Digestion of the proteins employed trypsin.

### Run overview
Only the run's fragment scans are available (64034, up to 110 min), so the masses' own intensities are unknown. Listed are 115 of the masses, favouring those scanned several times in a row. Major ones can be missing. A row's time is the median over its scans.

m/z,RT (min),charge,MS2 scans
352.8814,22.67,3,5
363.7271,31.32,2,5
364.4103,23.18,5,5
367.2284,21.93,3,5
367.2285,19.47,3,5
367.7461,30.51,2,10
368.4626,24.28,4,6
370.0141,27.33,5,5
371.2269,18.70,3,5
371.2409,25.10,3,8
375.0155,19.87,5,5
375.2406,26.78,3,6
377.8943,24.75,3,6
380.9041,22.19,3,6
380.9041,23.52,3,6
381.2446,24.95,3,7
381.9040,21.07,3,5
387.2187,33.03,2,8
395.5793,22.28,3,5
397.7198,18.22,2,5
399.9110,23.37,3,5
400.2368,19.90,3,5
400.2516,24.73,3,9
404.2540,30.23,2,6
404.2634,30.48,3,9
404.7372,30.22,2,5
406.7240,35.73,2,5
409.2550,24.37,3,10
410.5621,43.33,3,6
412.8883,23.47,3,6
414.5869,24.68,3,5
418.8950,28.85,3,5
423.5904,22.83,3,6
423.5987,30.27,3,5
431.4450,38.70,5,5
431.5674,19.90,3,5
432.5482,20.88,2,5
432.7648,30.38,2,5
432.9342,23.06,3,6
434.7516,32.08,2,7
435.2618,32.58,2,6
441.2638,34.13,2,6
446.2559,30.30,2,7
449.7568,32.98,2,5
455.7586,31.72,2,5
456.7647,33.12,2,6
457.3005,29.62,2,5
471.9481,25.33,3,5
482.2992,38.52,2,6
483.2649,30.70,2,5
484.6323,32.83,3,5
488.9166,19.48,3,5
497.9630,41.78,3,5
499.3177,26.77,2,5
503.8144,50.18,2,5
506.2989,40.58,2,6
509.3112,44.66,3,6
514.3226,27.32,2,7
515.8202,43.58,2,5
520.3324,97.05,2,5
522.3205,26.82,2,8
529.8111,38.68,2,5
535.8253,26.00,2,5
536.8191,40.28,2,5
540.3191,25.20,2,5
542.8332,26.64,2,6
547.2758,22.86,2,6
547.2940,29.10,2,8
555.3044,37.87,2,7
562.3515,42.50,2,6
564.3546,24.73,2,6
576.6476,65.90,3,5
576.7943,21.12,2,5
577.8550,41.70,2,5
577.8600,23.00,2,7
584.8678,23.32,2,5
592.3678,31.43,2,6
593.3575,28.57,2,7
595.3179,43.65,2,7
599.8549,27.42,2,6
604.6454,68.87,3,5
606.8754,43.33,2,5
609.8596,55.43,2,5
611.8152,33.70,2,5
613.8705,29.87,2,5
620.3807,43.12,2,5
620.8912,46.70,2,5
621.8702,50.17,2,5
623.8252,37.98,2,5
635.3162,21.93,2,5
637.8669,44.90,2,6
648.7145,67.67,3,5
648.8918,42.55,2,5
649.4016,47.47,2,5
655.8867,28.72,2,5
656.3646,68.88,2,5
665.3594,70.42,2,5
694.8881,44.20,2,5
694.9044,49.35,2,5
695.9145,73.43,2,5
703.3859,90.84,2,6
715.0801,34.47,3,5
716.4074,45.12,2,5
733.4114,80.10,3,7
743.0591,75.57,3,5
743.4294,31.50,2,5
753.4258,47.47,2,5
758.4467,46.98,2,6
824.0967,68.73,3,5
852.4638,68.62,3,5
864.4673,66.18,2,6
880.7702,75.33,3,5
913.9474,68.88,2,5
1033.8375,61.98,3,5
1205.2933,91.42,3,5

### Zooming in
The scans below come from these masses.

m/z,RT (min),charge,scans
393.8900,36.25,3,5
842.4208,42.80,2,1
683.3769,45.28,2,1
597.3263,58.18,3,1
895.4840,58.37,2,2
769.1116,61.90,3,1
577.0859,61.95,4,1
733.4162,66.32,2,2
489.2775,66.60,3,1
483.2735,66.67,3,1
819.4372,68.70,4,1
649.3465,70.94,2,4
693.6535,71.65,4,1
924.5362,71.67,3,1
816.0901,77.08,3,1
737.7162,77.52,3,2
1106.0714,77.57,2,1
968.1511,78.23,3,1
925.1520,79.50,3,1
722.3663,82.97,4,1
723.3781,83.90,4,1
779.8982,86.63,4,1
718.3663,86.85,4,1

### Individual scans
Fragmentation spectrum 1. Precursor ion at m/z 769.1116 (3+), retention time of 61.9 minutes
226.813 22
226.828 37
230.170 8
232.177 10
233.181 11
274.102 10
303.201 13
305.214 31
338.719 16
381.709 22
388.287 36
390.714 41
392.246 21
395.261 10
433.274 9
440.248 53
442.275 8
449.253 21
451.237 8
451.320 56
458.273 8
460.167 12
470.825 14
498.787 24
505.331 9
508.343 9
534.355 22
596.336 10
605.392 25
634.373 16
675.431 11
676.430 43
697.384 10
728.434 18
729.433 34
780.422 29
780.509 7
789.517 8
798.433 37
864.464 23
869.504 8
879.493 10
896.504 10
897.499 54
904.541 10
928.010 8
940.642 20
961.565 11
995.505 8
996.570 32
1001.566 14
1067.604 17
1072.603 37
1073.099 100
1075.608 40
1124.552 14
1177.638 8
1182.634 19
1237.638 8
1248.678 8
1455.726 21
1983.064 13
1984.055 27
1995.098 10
Marked peaks: y(1) at 451.320, y(3) at 940.642, y(3)²⁺ at 470.825, b(1) at 392.246, b(2) at 505.331, b(3) at 634.373, b(5) at 864.464, b(6) at 995.505, b(7) at 1124.552, b(8) at 1237.638, b(11)²⁺ at 928.010, cleaved tag at 305.214
Best candidate: (+304.21)-SIETEMELQGK(+304.21)K(+304.21)
Probability correct: 90%

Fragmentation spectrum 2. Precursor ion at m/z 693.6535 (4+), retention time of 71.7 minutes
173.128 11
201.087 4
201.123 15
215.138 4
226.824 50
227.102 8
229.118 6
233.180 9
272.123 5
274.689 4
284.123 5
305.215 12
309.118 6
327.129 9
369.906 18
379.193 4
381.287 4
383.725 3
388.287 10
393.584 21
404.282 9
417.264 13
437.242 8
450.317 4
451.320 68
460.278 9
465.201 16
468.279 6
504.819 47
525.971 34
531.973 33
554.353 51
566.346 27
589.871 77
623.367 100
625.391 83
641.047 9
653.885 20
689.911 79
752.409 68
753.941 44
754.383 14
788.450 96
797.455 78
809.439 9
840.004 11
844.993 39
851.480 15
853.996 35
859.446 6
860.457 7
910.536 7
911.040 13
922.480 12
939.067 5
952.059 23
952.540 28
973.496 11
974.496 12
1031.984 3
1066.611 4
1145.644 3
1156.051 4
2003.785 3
Marked peaks: y(1) at 451.320, y(2) at 566.346, y(3) at 623.367, y(4) at 752.409, y(5) at 851.480, b(1) at 404.282, b(4)²⁺ at 504.819, b(5)²⁺ at 554.353, b(6)²⁺ at 589.871, b(7)²⁺ at 625.391, b(8)²⁺ at 689.911, b(9)²⁺ at 753.941, b(10)²⁺ at 797.455, b(11)²⁺ at 853.996, b(12)²⁺ at 910.536, b(10)-H2O²⁺ at 788.450, b(11)-H2O²⁺ at 844.993, b(13)-H2O²⁺ at 952.059, b(15)-NH3²⁺ at 1066.611, int SL-CO at 173.128, int AE at 201.087, int SL at 201.123, int IT at 215.138, int VE at 229.118, int AAE at 272.123, cleaved tag at 305.215, b(12)²⁺ 13C at 911.040
Best candidate: (+304.21)-VGDK(+304.21)VAAEQSLITVEGDK(+304.21)
Probability correct: 99%

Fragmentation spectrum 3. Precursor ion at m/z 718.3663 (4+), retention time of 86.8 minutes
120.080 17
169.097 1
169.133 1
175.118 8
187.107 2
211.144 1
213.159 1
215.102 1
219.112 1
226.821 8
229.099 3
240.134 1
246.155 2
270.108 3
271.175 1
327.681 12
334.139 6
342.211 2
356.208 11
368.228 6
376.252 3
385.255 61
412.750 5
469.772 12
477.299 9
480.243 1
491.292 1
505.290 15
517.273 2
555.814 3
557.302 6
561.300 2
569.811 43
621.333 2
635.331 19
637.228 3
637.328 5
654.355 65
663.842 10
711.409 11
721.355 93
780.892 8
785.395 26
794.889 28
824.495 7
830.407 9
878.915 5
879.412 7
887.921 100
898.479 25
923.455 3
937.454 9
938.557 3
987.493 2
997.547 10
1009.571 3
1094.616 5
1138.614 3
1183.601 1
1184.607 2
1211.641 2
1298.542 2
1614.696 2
Marked peaks: y(1) at 175.118, y(3) at 385.255, y(5) at 557.302, y(6) at 654.355, y(6)²⁺ at 327.681, y(7) at 785.395, y(8) at 898.479, y(9) at 997.547, y(11) at 1211.641, b(1) at 376.252, b(2) at 477.299, b(4) at 711.409, b(4)²⁺ at 356.208, b(5) at 824.495, b(5)²⁺ at 412.750, b(6)²⁺ at 469.772, b(7) at 1009.571, b(7)²⁺ at 505.290, b(8) at 1138.614, b(8)²⁺ at 569.811, b(9)²⁺ at 635.331, b(10)²⁺ at 663.842, b(11)²⁺ at 721.355, b(12)²⁺ at 794.889, b(13)²⁺ at 830.407, b(14)²⁺ at 887.921, b(15)²⁺ at 937.454, y(2)-NH3 at 271.175, y(3)-NH3 at 368.228, y(6)-NH3 at 637.328, b(8)-NH3²⁺ at 561.300, b(14)-H2O²⁺ at 878.915, b(14)-NH3²⁺ at 879.412, int DV-CO at 187.107, int PL at 211.144, int VL at 213.159, int DV at 215.102, int FA at 219.112, int MP at 229.099, int PGD at 270.108, int DFA at 334.139, int PGDPL at 480.243, Imm-F at 120.080
Best candidate: (+304.21)-ATPHINAEMGDFADVVLMPGDPLR
Probability correct: 99%

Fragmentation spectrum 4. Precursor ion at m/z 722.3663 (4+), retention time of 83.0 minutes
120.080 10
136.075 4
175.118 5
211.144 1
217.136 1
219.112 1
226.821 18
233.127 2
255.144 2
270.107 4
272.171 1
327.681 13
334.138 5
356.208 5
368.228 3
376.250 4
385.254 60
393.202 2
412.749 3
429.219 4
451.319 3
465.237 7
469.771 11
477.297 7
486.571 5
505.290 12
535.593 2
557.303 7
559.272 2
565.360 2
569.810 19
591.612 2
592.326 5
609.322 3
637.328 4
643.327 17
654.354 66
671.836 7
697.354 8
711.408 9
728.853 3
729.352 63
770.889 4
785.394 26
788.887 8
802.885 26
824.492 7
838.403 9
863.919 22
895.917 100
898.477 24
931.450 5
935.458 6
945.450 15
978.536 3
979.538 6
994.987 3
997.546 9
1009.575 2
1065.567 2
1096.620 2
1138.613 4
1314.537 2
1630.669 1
Against scan 3, this peptide measures about 16.00 Da heavier. Recurring here: scan 3's y(1), y(3), y(5), y(6), y(6)²⁺, y(7), y(8) and y(9). Moved by the same mass, divided by the ion's charge: that scan's b(9)²⁺ to 643.327, b(10)²⁺ to 671.836, b(11)²⁺ to 729.352, b(12)²⁺ to 802.885, b(13)²⁺ to 838.403.
Marked peaks: y(1) at 175.118, y(3) at 385.254, y(5) at 557.303, y(6) at 654.354, y(6)²⁺ at 327.681, y(7) at 785.394, y(7)²⁺ at 393.202, y(8) at 898.477, y(9) at 997.546, y(10) at 1096.620, b(1) at 376.250, b(2) at 477.297, b(4) at 711.408, b(4)²⁺ at 356.208, b(5) at 824.492, b(5)²⁺ at 412.749, b(6)²⁺ at 469.771, b(7) at 1009.575, b(7)²⁺ at 505.290, b(8) at 1138.613, b(8)²⁺ at 569.810, b(9)²⁺ at 643.327, b(10)²⁺ at 671.836, b(11)²⁺ at 729.352, b(12)²⁺ at 802.885, b(13)²⁺ at 838.403, b(14)²⁺ at 895.917, b(15)²⁺ at 945.450, b(16)²⁺ at 994.987, y(3)-NH3 at 368.228, y(6)-NH3 at 637.328, y(9)-H2O at 979.538, int PL at 211.144, int FA at 219.112, int PGD at 270.107, int DFA at 334.138, Imm-F at 120.080
Best candidate: (+304.21)-ATPHINAEM(+15.99)GDFADVVLMPGDPLR
Probability correct: 99%
Likely also present: (+304.21)-ASELDDYSPYGYLLPR [z=3] - y(2) at 272.171, b(3) at 592.326, b(6) at 935.458, y(8) at 978.536, y(9) at 1065.567

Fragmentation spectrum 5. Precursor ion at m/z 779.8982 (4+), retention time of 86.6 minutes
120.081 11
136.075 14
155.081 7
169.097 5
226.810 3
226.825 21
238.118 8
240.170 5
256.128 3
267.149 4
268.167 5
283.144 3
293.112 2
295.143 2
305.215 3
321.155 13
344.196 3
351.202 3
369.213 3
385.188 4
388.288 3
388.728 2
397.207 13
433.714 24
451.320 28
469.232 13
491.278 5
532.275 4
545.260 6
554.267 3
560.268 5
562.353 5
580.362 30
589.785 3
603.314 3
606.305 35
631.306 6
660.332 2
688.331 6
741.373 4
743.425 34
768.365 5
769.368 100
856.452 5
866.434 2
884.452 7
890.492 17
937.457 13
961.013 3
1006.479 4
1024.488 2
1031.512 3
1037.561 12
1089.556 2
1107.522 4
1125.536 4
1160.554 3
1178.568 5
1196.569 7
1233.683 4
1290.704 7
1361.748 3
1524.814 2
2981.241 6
Marked peaks: y(1) at 451.320, y(2) at 580.362, y(3) at 743.425, y(4) at 890.492, y(5) at 1037.561, y(7) at 1233.683, y(8) at 1290.704, y(9) at 1361.748, y(10) at 1524.814, y(14)²⁺ at 961.013, b(2) at 491.278, b(3) at 606.305, b(4) at 769.368, b(6) at 937.457, b(7) at 1024.488, b(8) at 1125.536, b(9) at 1196.569, y(2)-H2O at 562.353, b(7)-H2O at 1006.479, b(8)-H2O at 1107.522, b(9)-H2O at 1178.568, a(4) at 741.373, int PG at 155.081, int PA at 169.097, int PAS-H2O at 238.118, int PAS at 256.128, int FF-CO at 267.149, int PGI at 268.167, int EY at 293.112, int FF at 295.143, int PVF at 344.196, int PGIE at 397.207, int PGIEY at 560.268, int PGIEYA at 631.306, Imm-F at 120.081, Imm-Y at 136.075, cleaved tag at 305.215
Best candidate: (+304.21)-ADDYPASTAPGIEYAGPVFFYEK(+304.21)
Probability correct: 99%

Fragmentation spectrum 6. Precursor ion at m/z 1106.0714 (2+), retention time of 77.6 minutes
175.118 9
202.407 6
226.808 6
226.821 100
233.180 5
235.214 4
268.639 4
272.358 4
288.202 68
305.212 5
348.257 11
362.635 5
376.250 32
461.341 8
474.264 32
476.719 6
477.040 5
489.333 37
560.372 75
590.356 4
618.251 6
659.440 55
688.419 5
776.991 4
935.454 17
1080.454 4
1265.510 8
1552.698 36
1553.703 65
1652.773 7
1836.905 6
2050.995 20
Marked peaks: y(1) at 175.118, y(2) at 288.202, y(4) at 474.264, y(8) at 935.454, y(14) at 1552.698, b(1) at 376.250, b(2) at 489.333, b(3) at 560.372, b(4) at 659.440, a(1) at 348.257, a(2) at 461.341, int PGSFND at 618.251, cleaved tag at 305.212, y(14) 13C at 1553.703
Best candidate: (+304.21)-AIAVPGSFNDQFADADIR
Probability correct: 90%

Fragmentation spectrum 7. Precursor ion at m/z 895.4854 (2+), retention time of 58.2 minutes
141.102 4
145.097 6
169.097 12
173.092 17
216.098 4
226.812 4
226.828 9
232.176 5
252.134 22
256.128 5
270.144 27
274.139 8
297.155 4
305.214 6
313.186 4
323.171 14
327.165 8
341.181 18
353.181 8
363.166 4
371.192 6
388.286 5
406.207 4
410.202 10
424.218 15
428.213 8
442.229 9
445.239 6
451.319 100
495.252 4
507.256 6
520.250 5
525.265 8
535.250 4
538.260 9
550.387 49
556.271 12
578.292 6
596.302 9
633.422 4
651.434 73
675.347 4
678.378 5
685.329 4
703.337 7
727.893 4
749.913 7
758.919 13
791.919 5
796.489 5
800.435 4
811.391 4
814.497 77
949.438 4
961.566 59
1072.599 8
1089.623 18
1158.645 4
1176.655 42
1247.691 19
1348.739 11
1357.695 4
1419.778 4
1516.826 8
Marked peaks: y(1) at 451.319, y(2) at 550.387, y(3) at 651.434, y(4) at 814.497, y(5) at 961.566, y(6) at 1089.623, y(7) at 1176.655, y(8) at 1247.691, y(9) at 1348.739, y(10) at 1419.778, y(11) at 1516.826, y(11)²⁺ at 758.919, b(2) at 173.092, b(3) at 274.139, b(4) at 371.192, b(5) at 442.229, y(3)-H2O at 633.422, y(4)-H2O at 796.489, y(6)-NH3 at 1072.599, y(7)-H2O at 1158.645, y(11)-H2O²⁺ at 749.913, y(12)-H2O²⁺ at 800.435, b(3)-H2O at 256.128, b(4)-H2O at 353.181, b(5)-H2O at 424.218, b(6)-H2O at 525.265, b(7)-H2O at 596.302, b(9)-H2O at 811.391, a(2) at 145.097, int PA-CO at 141.102, int PA at 169.097, int SQ at 216.098, int ATP-H2O at 252.134, int ATP at 270.144, int ATPA at 341.181, int SQF at 363.166, int PATAS at 428.213, int PATASQ at 556.271, cleaved tag at 305.214
Best candidate: TATPATASQFYTVK(+304.21)
Probability correct: 99%

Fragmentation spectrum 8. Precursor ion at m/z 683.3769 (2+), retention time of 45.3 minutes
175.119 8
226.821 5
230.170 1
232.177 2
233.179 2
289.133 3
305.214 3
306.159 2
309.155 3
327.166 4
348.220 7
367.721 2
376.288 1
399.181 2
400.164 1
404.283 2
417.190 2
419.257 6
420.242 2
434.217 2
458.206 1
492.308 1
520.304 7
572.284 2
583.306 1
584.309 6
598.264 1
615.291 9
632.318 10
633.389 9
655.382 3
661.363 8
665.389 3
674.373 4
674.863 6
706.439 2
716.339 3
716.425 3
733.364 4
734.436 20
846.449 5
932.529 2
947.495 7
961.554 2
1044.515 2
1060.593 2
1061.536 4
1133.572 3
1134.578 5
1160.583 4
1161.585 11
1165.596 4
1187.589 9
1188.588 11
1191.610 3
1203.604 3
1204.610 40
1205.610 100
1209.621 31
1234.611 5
Marked peaks: y(1) at 175.119, y(2) at 306.159, y(3) at 434.217, y(5) at 632.318, y(6) at 733.364, y(7) at 846.449, y(8) at 947.495, b(1) at 419.257, b(2) at 520.304, b(3) at 633.389, b(4) at 734.436, b(6) at 932.529, b(7) at 1060.593, y(2)-NH3 at 289.133, y(3)-NH3 at 417.190, y(5)-NH3 at 615.291, y(6)-NH3 at 716.339, b(4)-H2O at 716.425, a(2) at 492.308, a(4) at 706.439, p-H2O²⁺ at 674.373, p-NH3²⁺ at 674.863, int PTQ-H2O at 309.155, int PTQ at 327.166, int PTQM at 458.206, cleaved tag at 305.214
Best candidate: (+304.21)-NTLTPTQMR
Probability correct: 99%

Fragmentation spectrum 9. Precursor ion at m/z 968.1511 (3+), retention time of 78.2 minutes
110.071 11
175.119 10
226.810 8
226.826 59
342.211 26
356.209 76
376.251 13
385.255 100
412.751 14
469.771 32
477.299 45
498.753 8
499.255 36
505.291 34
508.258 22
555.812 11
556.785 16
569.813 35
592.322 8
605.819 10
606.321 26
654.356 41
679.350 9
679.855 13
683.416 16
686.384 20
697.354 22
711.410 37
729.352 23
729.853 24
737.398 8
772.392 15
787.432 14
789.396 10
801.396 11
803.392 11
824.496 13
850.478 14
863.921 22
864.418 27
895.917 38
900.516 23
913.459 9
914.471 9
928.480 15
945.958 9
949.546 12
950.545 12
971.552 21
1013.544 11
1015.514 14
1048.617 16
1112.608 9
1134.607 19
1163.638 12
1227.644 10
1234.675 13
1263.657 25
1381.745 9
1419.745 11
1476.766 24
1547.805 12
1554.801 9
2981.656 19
Relative to scan 4, this peptide measures about 16.00 Da heavier. Shared peaks include scan 4's b(6)²⁺, b(7)²⁺, b(8)²⁺, b(11)²⁺, b(14)²⁺, y(1), y(3) and y(6). Shifted by that mass: scan 4's y(7) to 801.396, y(8) to 914.471, y(9) to 1013.544, y(10) to 1112.608.
Marked peaks: y(1) at 175.119, y(3) at 385.255, y(6) at 654.356, y(7) at 801.396, y(8) at 914.471, y(9) at 1013.544, y(10) at 1112.608, y(11) at 1227.644, b(1) at 376.251, b(2) at 477.299, b(4) at 711.410, b(4)²⁺ at 356.209, b(5) at 824.496, b(5)²⁺ at 412.751, b(6)²⁺ at 469.771, b(7)²⁺ at 505.291, b(8)²⁺ at 569.813, b(11)²⁺ at 729.352, b(14)²⁺ at 895.917, y(7)-CH4SO at 737.398, y(8)-CH4SO at 850.478, y(9)-CH4SO at 949.546, y(10)-CH4SO at 1048.617, y(11)-CH4SO at 1163.638, y(12)-CH4SO at 1234.675, y(13)-CH4SO at 1381.745, a(4) at 683.416, Imm-H at 110.071, b(11)²⁺ 13C at 729.853, y(9)-CH4SO 13C at 950.545
Best candidate: (+304.21)-ATPHINAEM(+15.99)GDFADVVLM(+15.99)PGDPLR
Probability correct: 99%

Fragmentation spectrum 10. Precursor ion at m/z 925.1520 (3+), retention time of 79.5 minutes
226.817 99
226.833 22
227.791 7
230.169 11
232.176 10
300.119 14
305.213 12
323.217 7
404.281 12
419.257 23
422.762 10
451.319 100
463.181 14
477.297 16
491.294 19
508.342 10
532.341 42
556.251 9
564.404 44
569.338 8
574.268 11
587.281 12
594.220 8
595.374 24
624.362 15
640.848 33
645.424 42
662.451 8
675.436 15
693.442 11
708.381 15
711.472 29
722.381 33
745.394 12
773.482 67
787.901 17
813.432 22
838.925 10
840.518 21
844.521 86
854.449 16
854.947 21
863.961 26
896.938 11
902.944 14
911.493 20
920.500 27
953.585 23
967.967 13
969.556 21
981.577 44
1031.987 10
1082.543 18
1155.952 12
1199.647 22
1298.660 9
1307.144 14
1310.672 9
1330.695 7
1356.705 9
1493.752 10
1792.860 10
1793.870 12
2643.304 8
Marked peaks: y(1) at 451.319, y(2) at 564.404, y(3) at 711.472, y(4) at 840.518, y(5) at 969.556, y(7) at 1199.647, y(8) at 1330.695, y(9) at 1493.752, y(12) at 1792.860, y(12)²⁺ at 896.938, b(1) at 419.257, b(2) at 532.341, b(3) at 645.424, b(4) at 773.482, b(5) at 844.521, b(6) at 981.577, b(6)²⁺ at 491.294, b(9)²⁺ at 640.848, b(10)²⁺ at 722.381, b(11)²⁺ at 787.901, b(13)²⁺ at 902.944, b(15)²⁺ at 1031.987, a(6) at 953.585, int PSD at 300.119, int PSDY at 463.181, int PSDYM at 594.220, cleaved tag at 305.213, y(12) 13C at 1793.870
Best candidate: (+304.21)-NLLQAHPSDYMTEEEFLK(+304.21)
Probability correct: 99%

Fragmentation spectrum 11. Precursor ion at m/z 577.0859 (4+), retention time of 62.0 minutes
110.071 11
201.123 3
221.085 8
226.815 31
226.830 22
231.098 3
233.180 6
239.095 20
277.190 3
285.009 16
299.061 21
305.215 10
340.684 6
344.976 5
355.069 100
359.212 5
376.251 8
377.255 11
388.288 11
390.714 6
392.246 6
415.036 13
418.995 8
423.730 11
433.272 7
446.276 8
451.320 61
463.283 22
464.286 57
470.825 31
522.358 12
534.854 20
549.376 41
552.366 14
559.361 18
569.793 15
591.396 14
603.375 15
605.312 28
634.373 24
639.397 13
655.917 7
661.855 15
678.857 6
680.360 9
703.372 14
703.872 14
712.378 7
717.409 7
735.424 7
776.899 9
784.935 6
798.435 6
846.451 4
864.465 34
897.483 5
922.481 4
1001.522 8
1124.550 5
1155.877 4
The same neutral mass as scan 1, at another charge and at about the same time. Shared peaks include scan 1's b(1), b(3), b(5), b(7), y(1) and y(3)²⁺.
Marked peaks: y(1) at 451.320, y(3)²⁺ at 470.825, y(4)²⁺ at 534.854, y(5)²⁺ at 591.396, y(6)²⁺ at 655.917, b(1) at 392.246, b(3) at 634.373, b(4) at 735.424, b(5) at 864.465, b(7) at 1124.550, b(4)-H2O at 717.409, b(5)-H2O at 846.451, cleaved tag at 305.215
Best candidate: (+304.21)-SIETEMELQGK(+304.21)K(+304.21)
Probability correct: 99%

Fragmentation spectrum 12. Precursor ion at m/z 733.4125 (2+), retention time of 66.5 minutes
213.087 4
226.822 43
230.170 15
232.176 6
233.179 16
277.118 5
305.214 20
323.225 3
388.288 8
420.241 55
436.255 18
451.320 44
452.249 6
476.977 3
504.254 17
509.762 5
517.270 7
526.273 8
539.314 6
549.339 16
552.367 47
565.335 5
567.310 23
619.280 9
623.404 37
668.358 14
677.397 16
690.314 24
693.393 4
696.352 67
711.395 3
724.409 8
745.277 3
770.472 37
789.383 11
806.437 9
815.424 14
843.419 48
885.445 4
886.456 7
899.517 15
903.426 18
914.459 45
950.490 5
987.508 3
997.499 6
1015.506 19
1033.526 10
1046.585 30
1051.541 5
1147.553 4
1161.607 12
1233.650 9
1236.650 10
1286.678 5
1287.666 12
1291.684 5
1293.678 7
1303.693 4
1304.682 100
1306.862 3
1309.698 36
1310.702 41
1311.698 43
Marked peaks: y(1) at 451.320, y(2) at 552.367, y(3) at 623.404, y(4) at 770.472, y(5) at 899.517, y(6) at 1046.585, b(1) at 420.241, b(2) at 567.310, b(3) at 696.352, b(4) at 843.419, b(5) at 914.459, b(6) at 1015.506, b(6)-H2O at 997.499, a(2) at 539.314, a(3) at 668.358, a(4) at 815.424, a(6) at 987.508, p-H2O²⁺ at 724.409, int FE at 277.118, cleaved tag at 305.214
Best candidate: (+304.21)-DFEFATK(+304.21)
Probability correct: 99%
Likely also present: (+304.21)-M(+15.99)IQEQTMLNVADNSGAR [z=3] - y(5) at 504.254, b(2) at 565.335, y(6) at 619.280, y(7) at 690.314, b(3) at 693.393, y(8) at 789.383, y(9) at 903.426, b(5) at 950.490, b(6) at 1051.541, y(11) at 1147.553

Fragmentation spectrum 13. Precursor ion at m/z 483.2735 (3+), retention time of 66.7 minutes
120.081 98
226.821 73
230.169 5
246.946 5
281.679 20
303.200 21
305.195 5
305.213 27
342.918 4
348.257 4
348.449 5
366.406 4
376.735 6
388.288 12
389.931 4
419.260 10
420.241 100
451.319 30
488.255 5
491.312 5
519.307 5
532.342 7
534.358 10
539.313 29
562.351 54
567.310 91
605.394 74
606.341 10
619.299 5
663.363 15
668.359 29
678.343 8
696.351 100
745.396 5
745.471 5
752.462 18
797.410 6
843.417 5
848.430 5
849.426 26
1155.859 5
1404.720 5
Against scan 12, this peptide measures about 18.01 Da lighter. The peaks in common include that scan's b(1), b(2), b(3), b(4) and y(1). Shifted by that mass: scan 12's y(2) to 534.358, y(3) to 605.394, y(4) to 752.462.
Marked peaks: y(1) at 451.319, y(2) at 534.358, y(3) at 605.394, y(3)²⁺ at 303.200, y(4) at 752.462, y(4)²⁺ at 376.735, b(1) at 420.241, b(2) at 567.310, b(3) at 696.351, b(4) at 843.417, b(3)-H2O at 678.343, a(2) at 539.313, a(3) at 668.359, Imm-F at 120.081, cleaved tag at 305.213
Best candidate: (+304.21)-DFEFAT(-18.01)K(+304.21)
Probability correct: 90%

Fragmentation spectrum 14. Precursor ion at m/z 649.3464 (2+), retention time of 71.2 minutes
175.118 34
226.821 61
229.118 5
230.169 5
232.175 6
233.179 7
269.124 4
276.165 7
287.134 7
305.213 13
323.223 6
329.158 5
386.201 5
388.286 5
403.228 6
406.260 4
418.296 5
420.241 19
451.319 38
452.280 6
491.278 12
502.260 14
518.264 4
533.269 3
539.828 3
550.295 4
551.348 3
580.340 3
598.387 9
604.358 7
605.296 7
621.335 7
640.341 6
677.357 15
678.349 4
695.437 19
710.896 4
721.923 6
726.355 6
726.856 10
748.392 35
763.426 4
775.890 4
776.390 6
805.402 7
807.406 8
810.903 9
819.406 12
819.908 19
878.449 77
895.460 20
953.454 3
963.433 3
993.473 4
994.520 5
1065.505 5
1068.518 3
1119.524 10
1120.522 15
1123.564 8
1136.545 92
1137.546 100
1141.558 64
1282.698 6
Marked peaks: y(1) at 175.118, y(3) at 403.228, y(4) at 550.295, y(5) at 621.335, y(6) at 807.406, y(7) at 878.449, b(1) at 420.241, b(2) at 491.278, b(3) at 677.357, b(4) at 748.392, b(5) at 895.460, b(6) at 994.520, b(7) at 1123.564, y(2)-NH3 at 287.134, y(3)-NH3 at 386.201, y(4)-NH3 at 533.269, p-H2O²⁺ at 640.341, int AWA at 329.158, cleaved tag at 305.213
Best candidate: (+304.21)-DAWAFVER
Probability correct: 99%

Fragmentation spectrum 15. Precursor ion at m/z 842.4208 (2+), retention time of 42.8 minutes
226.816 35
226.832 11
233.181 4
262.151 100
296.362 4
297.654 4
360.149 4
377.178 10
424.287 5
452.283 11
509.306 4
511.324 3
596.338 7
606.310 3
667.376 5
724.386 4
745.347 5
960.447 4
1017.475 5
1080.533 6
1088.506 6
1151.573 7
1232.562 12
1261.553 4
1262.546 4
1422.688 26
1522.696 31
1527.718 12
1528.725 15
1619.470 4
Marked peaks: y(2) at 262.151, y(3) at 377.178, y(12) at 960.447, y(13) at 1017.475, y(14) at 1088.506, y(16) at 1232.562, b(1) at 452.283, b(2) at 509.306, b(3) at 596.338, b(4) at 667.376, b(5) at 724.386, b(11) at 1080.533, b(12) at 1151.573, b(15) at 1422.688, y(3)-NH3 at 360.149, a(1) at 424.287
Best candidate: (+304.21)-FGSAGGGGGGAAGVN(+0.98)SR
Probability correct: 99%

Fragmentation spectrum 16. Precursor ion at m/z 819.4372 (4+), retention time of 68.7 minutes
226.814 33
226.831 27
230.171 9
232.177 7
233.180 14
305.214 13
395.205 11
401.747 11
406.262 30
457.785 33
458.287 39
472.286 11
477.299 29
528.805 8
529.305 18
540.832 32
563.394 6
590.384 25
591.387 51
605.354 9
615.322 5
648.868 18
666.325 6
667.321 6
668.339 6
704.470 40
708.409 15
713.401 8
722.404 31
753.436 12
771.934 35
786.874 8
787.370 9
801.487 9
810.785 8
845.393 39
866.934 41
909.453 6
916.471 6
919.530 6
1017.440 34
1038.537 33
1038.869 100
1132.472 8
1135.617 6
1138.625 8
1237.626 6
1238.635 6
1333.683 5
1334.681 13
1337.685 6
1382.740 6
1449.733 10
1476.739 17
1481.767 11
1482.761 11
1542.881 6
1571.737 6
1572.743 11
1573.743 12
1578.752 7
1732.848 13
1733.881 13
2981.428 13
Marked peaks: y(6) at 845.393, y(8) at 1017.440, y(9) at 1132.472, y(12) at 1732.848, y(12)²⁺ at 866.934, y(13)²⁺ at 916.471, b(4)²⁺ at 540.832, b(5)²⁺ at 605.354, b(6)²⁺ at 648.868, b(7)²⁺ at 722.404, b(8) at 1542.881, b(8)²⁺ at 771.934, b(12)³⁺ at 753.436, b(14)³⁺ at 810.785, b(7)-H2O²⁺ at 713.401, cleaved tag at 305.214
Best candidate: (+304.21)-VK(+304.21)EDESFVPAK(+304.21)DGDYWYSAR
Probability correct: 90%

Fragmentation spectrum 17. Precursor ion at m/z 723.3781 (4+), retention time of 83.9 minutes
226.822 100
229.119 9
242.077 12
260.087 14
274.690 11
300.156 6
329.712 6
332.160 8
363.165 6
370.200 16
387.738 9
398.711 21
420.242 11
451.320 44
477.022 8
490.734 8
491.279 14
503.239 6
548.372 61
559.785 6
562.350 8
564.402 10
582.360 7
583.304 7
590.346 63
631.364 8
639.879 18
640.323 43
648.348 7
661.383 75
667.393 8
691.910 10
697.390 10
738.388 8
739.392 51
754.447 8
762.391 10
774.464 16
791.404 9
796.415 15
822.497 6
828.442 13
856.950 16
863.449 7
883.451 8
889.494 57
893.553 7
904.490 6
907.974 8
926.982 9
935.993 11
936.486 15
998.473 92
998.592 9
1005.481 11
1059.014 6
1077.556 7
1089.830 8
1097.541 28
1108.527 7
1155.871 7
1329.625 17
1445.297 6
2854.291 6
Marked peaks: y(1) at 451.320, y(2) at 548.372, y(2)²⁺ at 274.690, y(8)²⁺ at 639.879, y(9)²⁺ at 697.390, y(11)²⁺ at 828.442, y(12)²⁺ at 856.950, y(16)²⁺ at 1059.014, b(2) at 491.279, b(3) at 590.346, b(4) at 661.383, b(5) at 774.464, b(6) at 889.494, b(8) at 1077.556, y(8)-NH3²⁺ at 631.364, y(14)-H2O²⁺ at 926.982, a(3) at 562.350, int ALD at 300.156, int GTGF at 363.165
Best candidate: (+304.21)-EGVALDMGTGFDDFRDLAQPK(+304.21)
Probability correct: 99%

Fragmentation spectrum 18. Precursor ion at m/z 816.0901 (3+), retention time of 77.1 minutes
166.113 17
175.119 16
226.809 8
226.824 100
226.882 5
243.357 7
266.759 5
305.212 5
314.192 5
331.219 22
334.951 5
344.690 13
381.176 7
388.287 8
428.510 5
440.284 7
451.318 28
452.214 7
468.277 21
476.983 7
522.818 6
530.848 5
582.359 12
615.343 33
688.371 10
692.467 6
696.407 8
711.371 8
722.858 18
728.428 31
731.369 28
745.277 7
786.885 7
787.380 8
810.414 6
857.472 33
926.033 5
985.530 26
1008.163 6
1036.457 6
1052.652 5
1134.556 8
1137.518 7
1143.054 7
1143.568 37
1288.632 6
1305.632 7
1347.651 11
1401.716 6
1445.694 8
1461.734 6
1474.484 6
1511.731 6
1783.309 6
Marked peaks: y(1) at 175.119, y(2) at 331.219, y(2)²⁺ at 166.113, y(5) at 688.371, y(5)²⁺ at 344.690, y(12) at 1461.734, y(12)²⁺ at 731.369, b(1) at 468.277, b(2) at 615.343, b(3) at 728.428, b(4) at 857.472, b(5) at 985.530, y(2)-NH3 at 314.192, y(9)-NH3 at 1137.518, y(11)-NH3 at 1347.651, y(12)-NH3²⁺ at 722.858, y(13)-NH3²⁺ at 786.885, a(1) at 440.284, p-NH3³⁺ at 810.414, int EQPP at 452.214, cleaved tag at 305.212, y(13)-NH3²⁺ 13C at 787.380
Best candidate: (+304.21)-YFIEQPPLTSYDELDRR
Probability correct: 99%

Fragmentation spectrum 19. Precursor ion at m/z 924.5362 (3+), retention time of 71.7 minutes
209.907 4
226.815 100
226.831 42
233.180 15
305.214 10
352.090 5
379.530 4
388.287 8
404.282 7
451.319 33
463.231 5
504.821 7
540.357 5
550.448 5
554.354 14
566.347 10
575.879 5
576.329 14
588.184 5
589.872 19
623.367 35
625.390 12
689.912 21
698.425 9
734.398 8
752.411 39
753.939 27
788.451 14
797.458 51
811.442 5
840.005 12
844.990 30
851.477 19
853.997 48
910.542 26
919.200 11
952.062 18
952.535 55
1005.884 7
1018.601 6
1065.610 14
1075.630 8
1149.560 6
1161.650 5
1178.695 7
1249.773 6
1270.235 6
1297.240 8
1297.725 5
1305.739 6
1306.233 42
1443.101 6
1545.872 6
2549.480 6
Same neutral mass as scan 2, in a different charge state and at about the same time. Shared peaks include scan 2's b(10)²⁺, b(11)²⁺, b(12)²⁺, y(1), y(2), y(3), y(4) and y(5).
Marked peaks: y(1) at 451.319, y(2) at 566.347, y(3) at 623.367, y(4) at 752.411, y(5) at 851.477, y(7) at 1065.610, y(8) at 1178.695, b(1) at 404.282, b(3) at 576.329, b(4)²⁺ at 504.821, b(5)²⁺ at 554.354, b(6)²⁺ at 589.872, b(7) at 1249.773, b(7)²⁺ at 625.390, b(8)²⁺ at 689.912, b(9)²⁺ at 753.939, b(10)²⁺ at 797.458, b(11)²⁺ at 853.997, b(12)²⁺ at 910.542, y(4)-H2O at 734.398, b(10)-H2O²⁺ at 788.451, b(11)-H2O²⁺ at 844.990, b(13)-H2O²⁺ at 952.062, cleaved tag at 305.214
Best candidate: (+304.21)-VGDK(+304.21)VAAEQSLITVEGDK(+304.21)
Probability correct: 99%

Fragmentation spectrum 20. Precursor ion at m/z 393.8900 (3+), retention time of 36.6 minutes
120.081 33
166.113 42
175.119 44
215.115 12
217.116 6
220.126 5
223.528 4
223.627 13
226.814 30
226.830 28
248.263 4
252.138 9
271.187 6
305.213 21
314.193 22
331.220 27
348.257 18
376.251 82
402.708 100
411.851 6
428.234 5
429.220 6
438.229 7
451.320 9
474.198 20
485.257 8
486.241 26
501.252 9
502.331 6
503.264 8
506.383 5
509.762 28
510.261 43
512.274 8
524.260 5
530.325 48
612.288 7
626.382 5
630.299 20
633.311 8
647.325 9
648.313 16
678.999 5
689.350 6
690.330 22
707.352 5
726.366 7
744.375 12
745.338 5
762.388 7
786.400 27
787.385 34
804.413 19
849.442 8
Marked peaks: y(1) at 175.119, y(2) at 331.220, y(2)²⁺ at 166.113, y(3)²⁺ at 223.627, y(4) at 503.264, y(4)²⁺ at 252.138, y(6) at 707.352, y(7) at 804.413, y(7)²⁺ at 402.708, b(1) at 376.251, b(3) at 530.325, b(6) at 849.442, y(2)-NH3 at 314.193, y(3)-H2O at 428.234, y(3)-NH3 at 429.220, y(3)-NH3²⁺ at 215.115, y(4)-H2O at 485.257, y(4)-NH3 at 486.241, y(5)-NH3 at 633.311, y(6)-H2O at 689.350, y(6)-NH3 at 690.330, y(7)-H2O at 786.400, y(7)-NH3 at 787.385, a(1) at 348.257, a(3) at 502.331, int PGFGD at 474.198, int PGFGDR at 630.299, Imm-F at 120.081, cleaved tag at 305.213
Best candidate: (+304.21)-APGFGDRR
Probability correct: 99%

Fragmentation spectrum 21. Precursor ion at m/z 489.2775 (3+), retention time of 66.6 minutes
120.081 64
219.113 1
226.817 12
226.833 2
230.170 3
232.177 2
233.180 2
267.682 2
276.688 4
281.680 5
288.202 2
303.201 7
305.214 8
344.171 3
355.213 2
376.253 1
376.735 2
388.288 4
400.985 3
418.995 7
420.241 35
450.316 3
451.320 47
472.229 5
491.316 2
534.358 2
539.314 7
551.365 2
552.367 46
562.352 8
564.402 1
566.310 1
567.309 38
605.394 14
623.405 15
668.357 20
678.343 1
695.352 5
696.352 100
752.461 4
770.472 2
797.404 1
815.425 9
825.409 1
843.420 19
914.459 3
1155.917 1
The same neutral mass as scan 12, in a different charge state and at about the same time. Shared peaks include scan 12's b(2), b(3), b(4), b(5), y(1), y(2), y(3) and y(4).
Marked peaks: y(1) at 451.320, y(2) at 552.367, y(2)²⁺ at 276.688, y(3) at 623.405, y(4) at 770.472, b(1) at 420.241, b(2) at 567.309, b(3) at 696.352, b(4) at 843.420, b(5) at 914.459, y(2)-H2O at 534.358, y(2)-H2O²⁺ at 267.682, y(3)-H2O at 605.394, y(3)-H2O²⁺ at 303.201, y(4)-H2O at 752.461, y(4)-H2O²⁺ at 376.735, b(3)-H2O at 678.343, b(4)-H2O at 825.409, a(2) at 539.314, a(3) at 668.357, a(4) at 815.425, int FA at 219.113, Imm-F at 120.081, cleaved tag at 305.214
Best candidate: (+304.21)-DFEFATK(+304.21)
Probability correct: 99%

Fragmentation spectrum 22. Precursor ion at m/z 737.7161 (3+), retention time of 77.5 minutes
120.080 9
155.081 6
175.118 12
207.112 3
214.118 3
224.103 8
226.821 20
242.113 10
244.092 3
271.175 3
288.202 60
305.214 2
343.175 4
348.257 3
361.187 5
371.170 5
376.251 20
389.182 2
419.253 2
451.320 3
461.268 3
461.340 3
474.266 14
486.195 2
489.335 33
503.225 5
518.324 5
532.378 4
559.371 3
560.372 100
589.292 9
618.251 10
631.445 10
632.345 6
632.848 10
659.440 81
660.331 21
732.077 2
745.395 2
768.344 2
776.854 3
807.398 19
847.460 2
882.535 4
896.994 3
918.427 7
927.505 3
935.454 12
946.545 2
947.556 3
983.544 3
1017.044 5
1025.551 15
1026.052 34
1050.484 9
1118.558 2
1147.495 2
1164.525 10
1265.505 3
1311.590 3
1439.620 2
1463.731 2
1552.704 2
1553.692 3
The same neutral mass as scan 6, in a different charge state and at about the same time. The peaks in common include scan 6's b(2), b(3), b(4), y(1), y(2), y(4), y(8) and y(14).
Marked peaks: y(1) at 175.118, y(2) at 288.202, y(4) at 474.266, y(5) at 589.292, y(6) at 660.331, y(7) at 807.398, y(8) at 935.454, y(9) at 1050.484, y(10) at 1164.525, y(11) at 1311.590, y(14) at 1552.704, y(14)²⁺ at 776.854, b(1) at 376.251, b(2) at 489.335, b(3) at 560.372, b(4) at 659.440, y(2)-NH3 at 271.175, y(8)-NH3 at 918.427, y(10)-NH3 at 1147.495, y(14)-NH3²⁺ at 768.344, b(7)-H2O at 882.535, a(1) at 348.257, a(2) at 461.340, a(3) at 532.378, a(4) at 631.445, int PG at 155.081, int PGS-H2O at 224.103, int PGS at 242.113, int DQ at 244.092, int PGSF at 389.182, int PGSFN at 503.225, int PGSFND at 618.251, Imm-F at 120.080, cleaved tag at 305.214
Best candidate: (+304.21)-AIAVPGSFNDQFADADIR
Probability correct: 99%

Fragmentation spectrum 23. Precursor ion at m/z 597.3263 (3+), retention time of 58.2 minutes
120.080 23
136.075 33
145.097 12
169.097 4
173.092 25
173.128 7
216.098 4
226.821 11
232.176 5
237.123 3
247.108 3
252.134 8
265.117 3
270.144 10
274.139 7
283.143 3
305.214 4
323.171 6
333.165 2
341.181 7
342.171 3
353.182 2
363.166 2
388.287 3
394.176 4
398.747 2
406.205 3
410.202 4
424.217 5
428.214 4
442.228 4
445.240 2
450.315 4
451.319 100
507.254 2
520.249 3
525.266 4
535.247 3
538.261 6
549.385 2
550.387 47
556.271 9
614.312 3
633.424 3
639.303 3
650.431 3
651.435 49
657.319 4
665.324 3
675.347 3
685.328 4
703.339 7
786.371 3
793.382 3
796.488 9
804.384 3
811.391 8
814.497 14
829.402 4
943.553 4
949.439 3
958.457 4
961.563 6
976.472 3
The same neutral mass as scan 7, at another charge and at about the same time. Shared peaks include scan 7's b(2), b(3), b(5), y(1), y(2), y(3), y(4) and y(5).
Marked peaks: y(1) at 451.319, y(2) at 550.387, y(3) at 651.435, y(4) at 814.497, y(5) at 961.563, b(2) at 173.092, b(3) at 274.139, b(5) at 442.228, b(7) at 614.312, b(9) at 829.402, b(10) at 976.472, y(3)-H2O at 633.424, y(4)-H2O at 796.488, y(4)-H2O²⁺ at 398.747, y(5)-H2O at 943.553, b(4)-H2O at 353.182, b(5)-H2O at 424.217, b(6)-H2O at 525.266, b(9)-H2O at 811.391, b(10)-H2O at 958.457, a(2) at 145.097, int PA at 169.097, int SQ at 216.098, int YT-CO at 237.123, int YT-H2O at 247.108, int ATP-H2O at 252.134, int YT at 265.117, int ATP at 270.144, int ATPA at 341.181, int SQF at 363.166, int PATAS at 428.214, int PATASQ at 556.271, Imm-F at 120.080, Imm-Y at 136.075, cleaved tag at 305.214
Best candidate: TATPATASQFYTVK(+304.21)
Probability correct: 99%

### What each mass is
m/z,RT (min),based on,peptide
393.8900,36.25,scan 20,(+304.21)-APGFGDRR
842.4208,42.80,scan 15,(+304.21)-FGSAGGGGGGAAGVN(+0.98)SR
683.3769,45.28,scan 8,(+304.21)-NTLTPTQMR
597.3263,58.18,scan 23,TATPATASQFYTVK(+304.21)
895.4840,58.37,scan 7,TATPATASQFYTVK(+304.21)
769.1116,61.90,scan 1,(+304.21)-SIETEMELQGK(+304.21)K(+304.21)
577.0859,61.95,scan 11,(+304.21)-SIETEMELQGK(+304.21)K(+304.21)
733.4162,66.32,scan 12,(+304.21)-DFEFATK(+304.21)
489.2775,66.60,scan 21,(+304.21)-DFEFATK(+304.21)
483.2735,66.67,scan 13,(+304.21)-DFEFAT(-18.01)K(+304.21)
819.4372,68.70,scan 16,(+304.21)-VK(+304.21)EDESFVPAK(+304.21)DGDYWYSAR
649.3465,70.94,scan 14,(+304.21)-DAWAFVER
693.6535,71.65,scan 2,(+304.21)-VGDK(+304.21)VAAEQSLITVEGDK(+304.21)
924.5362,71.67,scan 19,(+304.21)-VGDK(+304.21)VAAEQSLITVEGDK(+304.21)
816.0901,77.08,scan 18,(+304.21)-YFIEQPPLTSYDELDRR
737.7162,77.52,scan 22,(+304.21)-AIAVPGSFNDQFADADIR
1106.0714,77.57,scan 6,(+304.21)-AIAVPGSFNDQFADADIR
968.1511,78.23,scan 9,(+304.21)-ATPHINAEM(+15.99)GDFADVVLM(+15.99)PGDPLR
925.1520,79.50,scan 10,(+304.21)-NLLQAHPSDYMTEEEFLK(+304.21)
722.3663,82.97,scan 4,(+304.21)-ATPHINAEM(+15.99)GDFADVVLMPGDPLR
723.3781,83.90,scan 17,(+304.21)-EGVALDMGTGFDDFRDLAQPK(+304.21)
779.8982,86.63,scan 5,(+304.21)-ADDYPASTAPGIEYAGPVFFYEK(+304.21)
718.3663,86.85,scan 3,(+304.21)-ATPHINAEMGDFADVVLMPGDPLR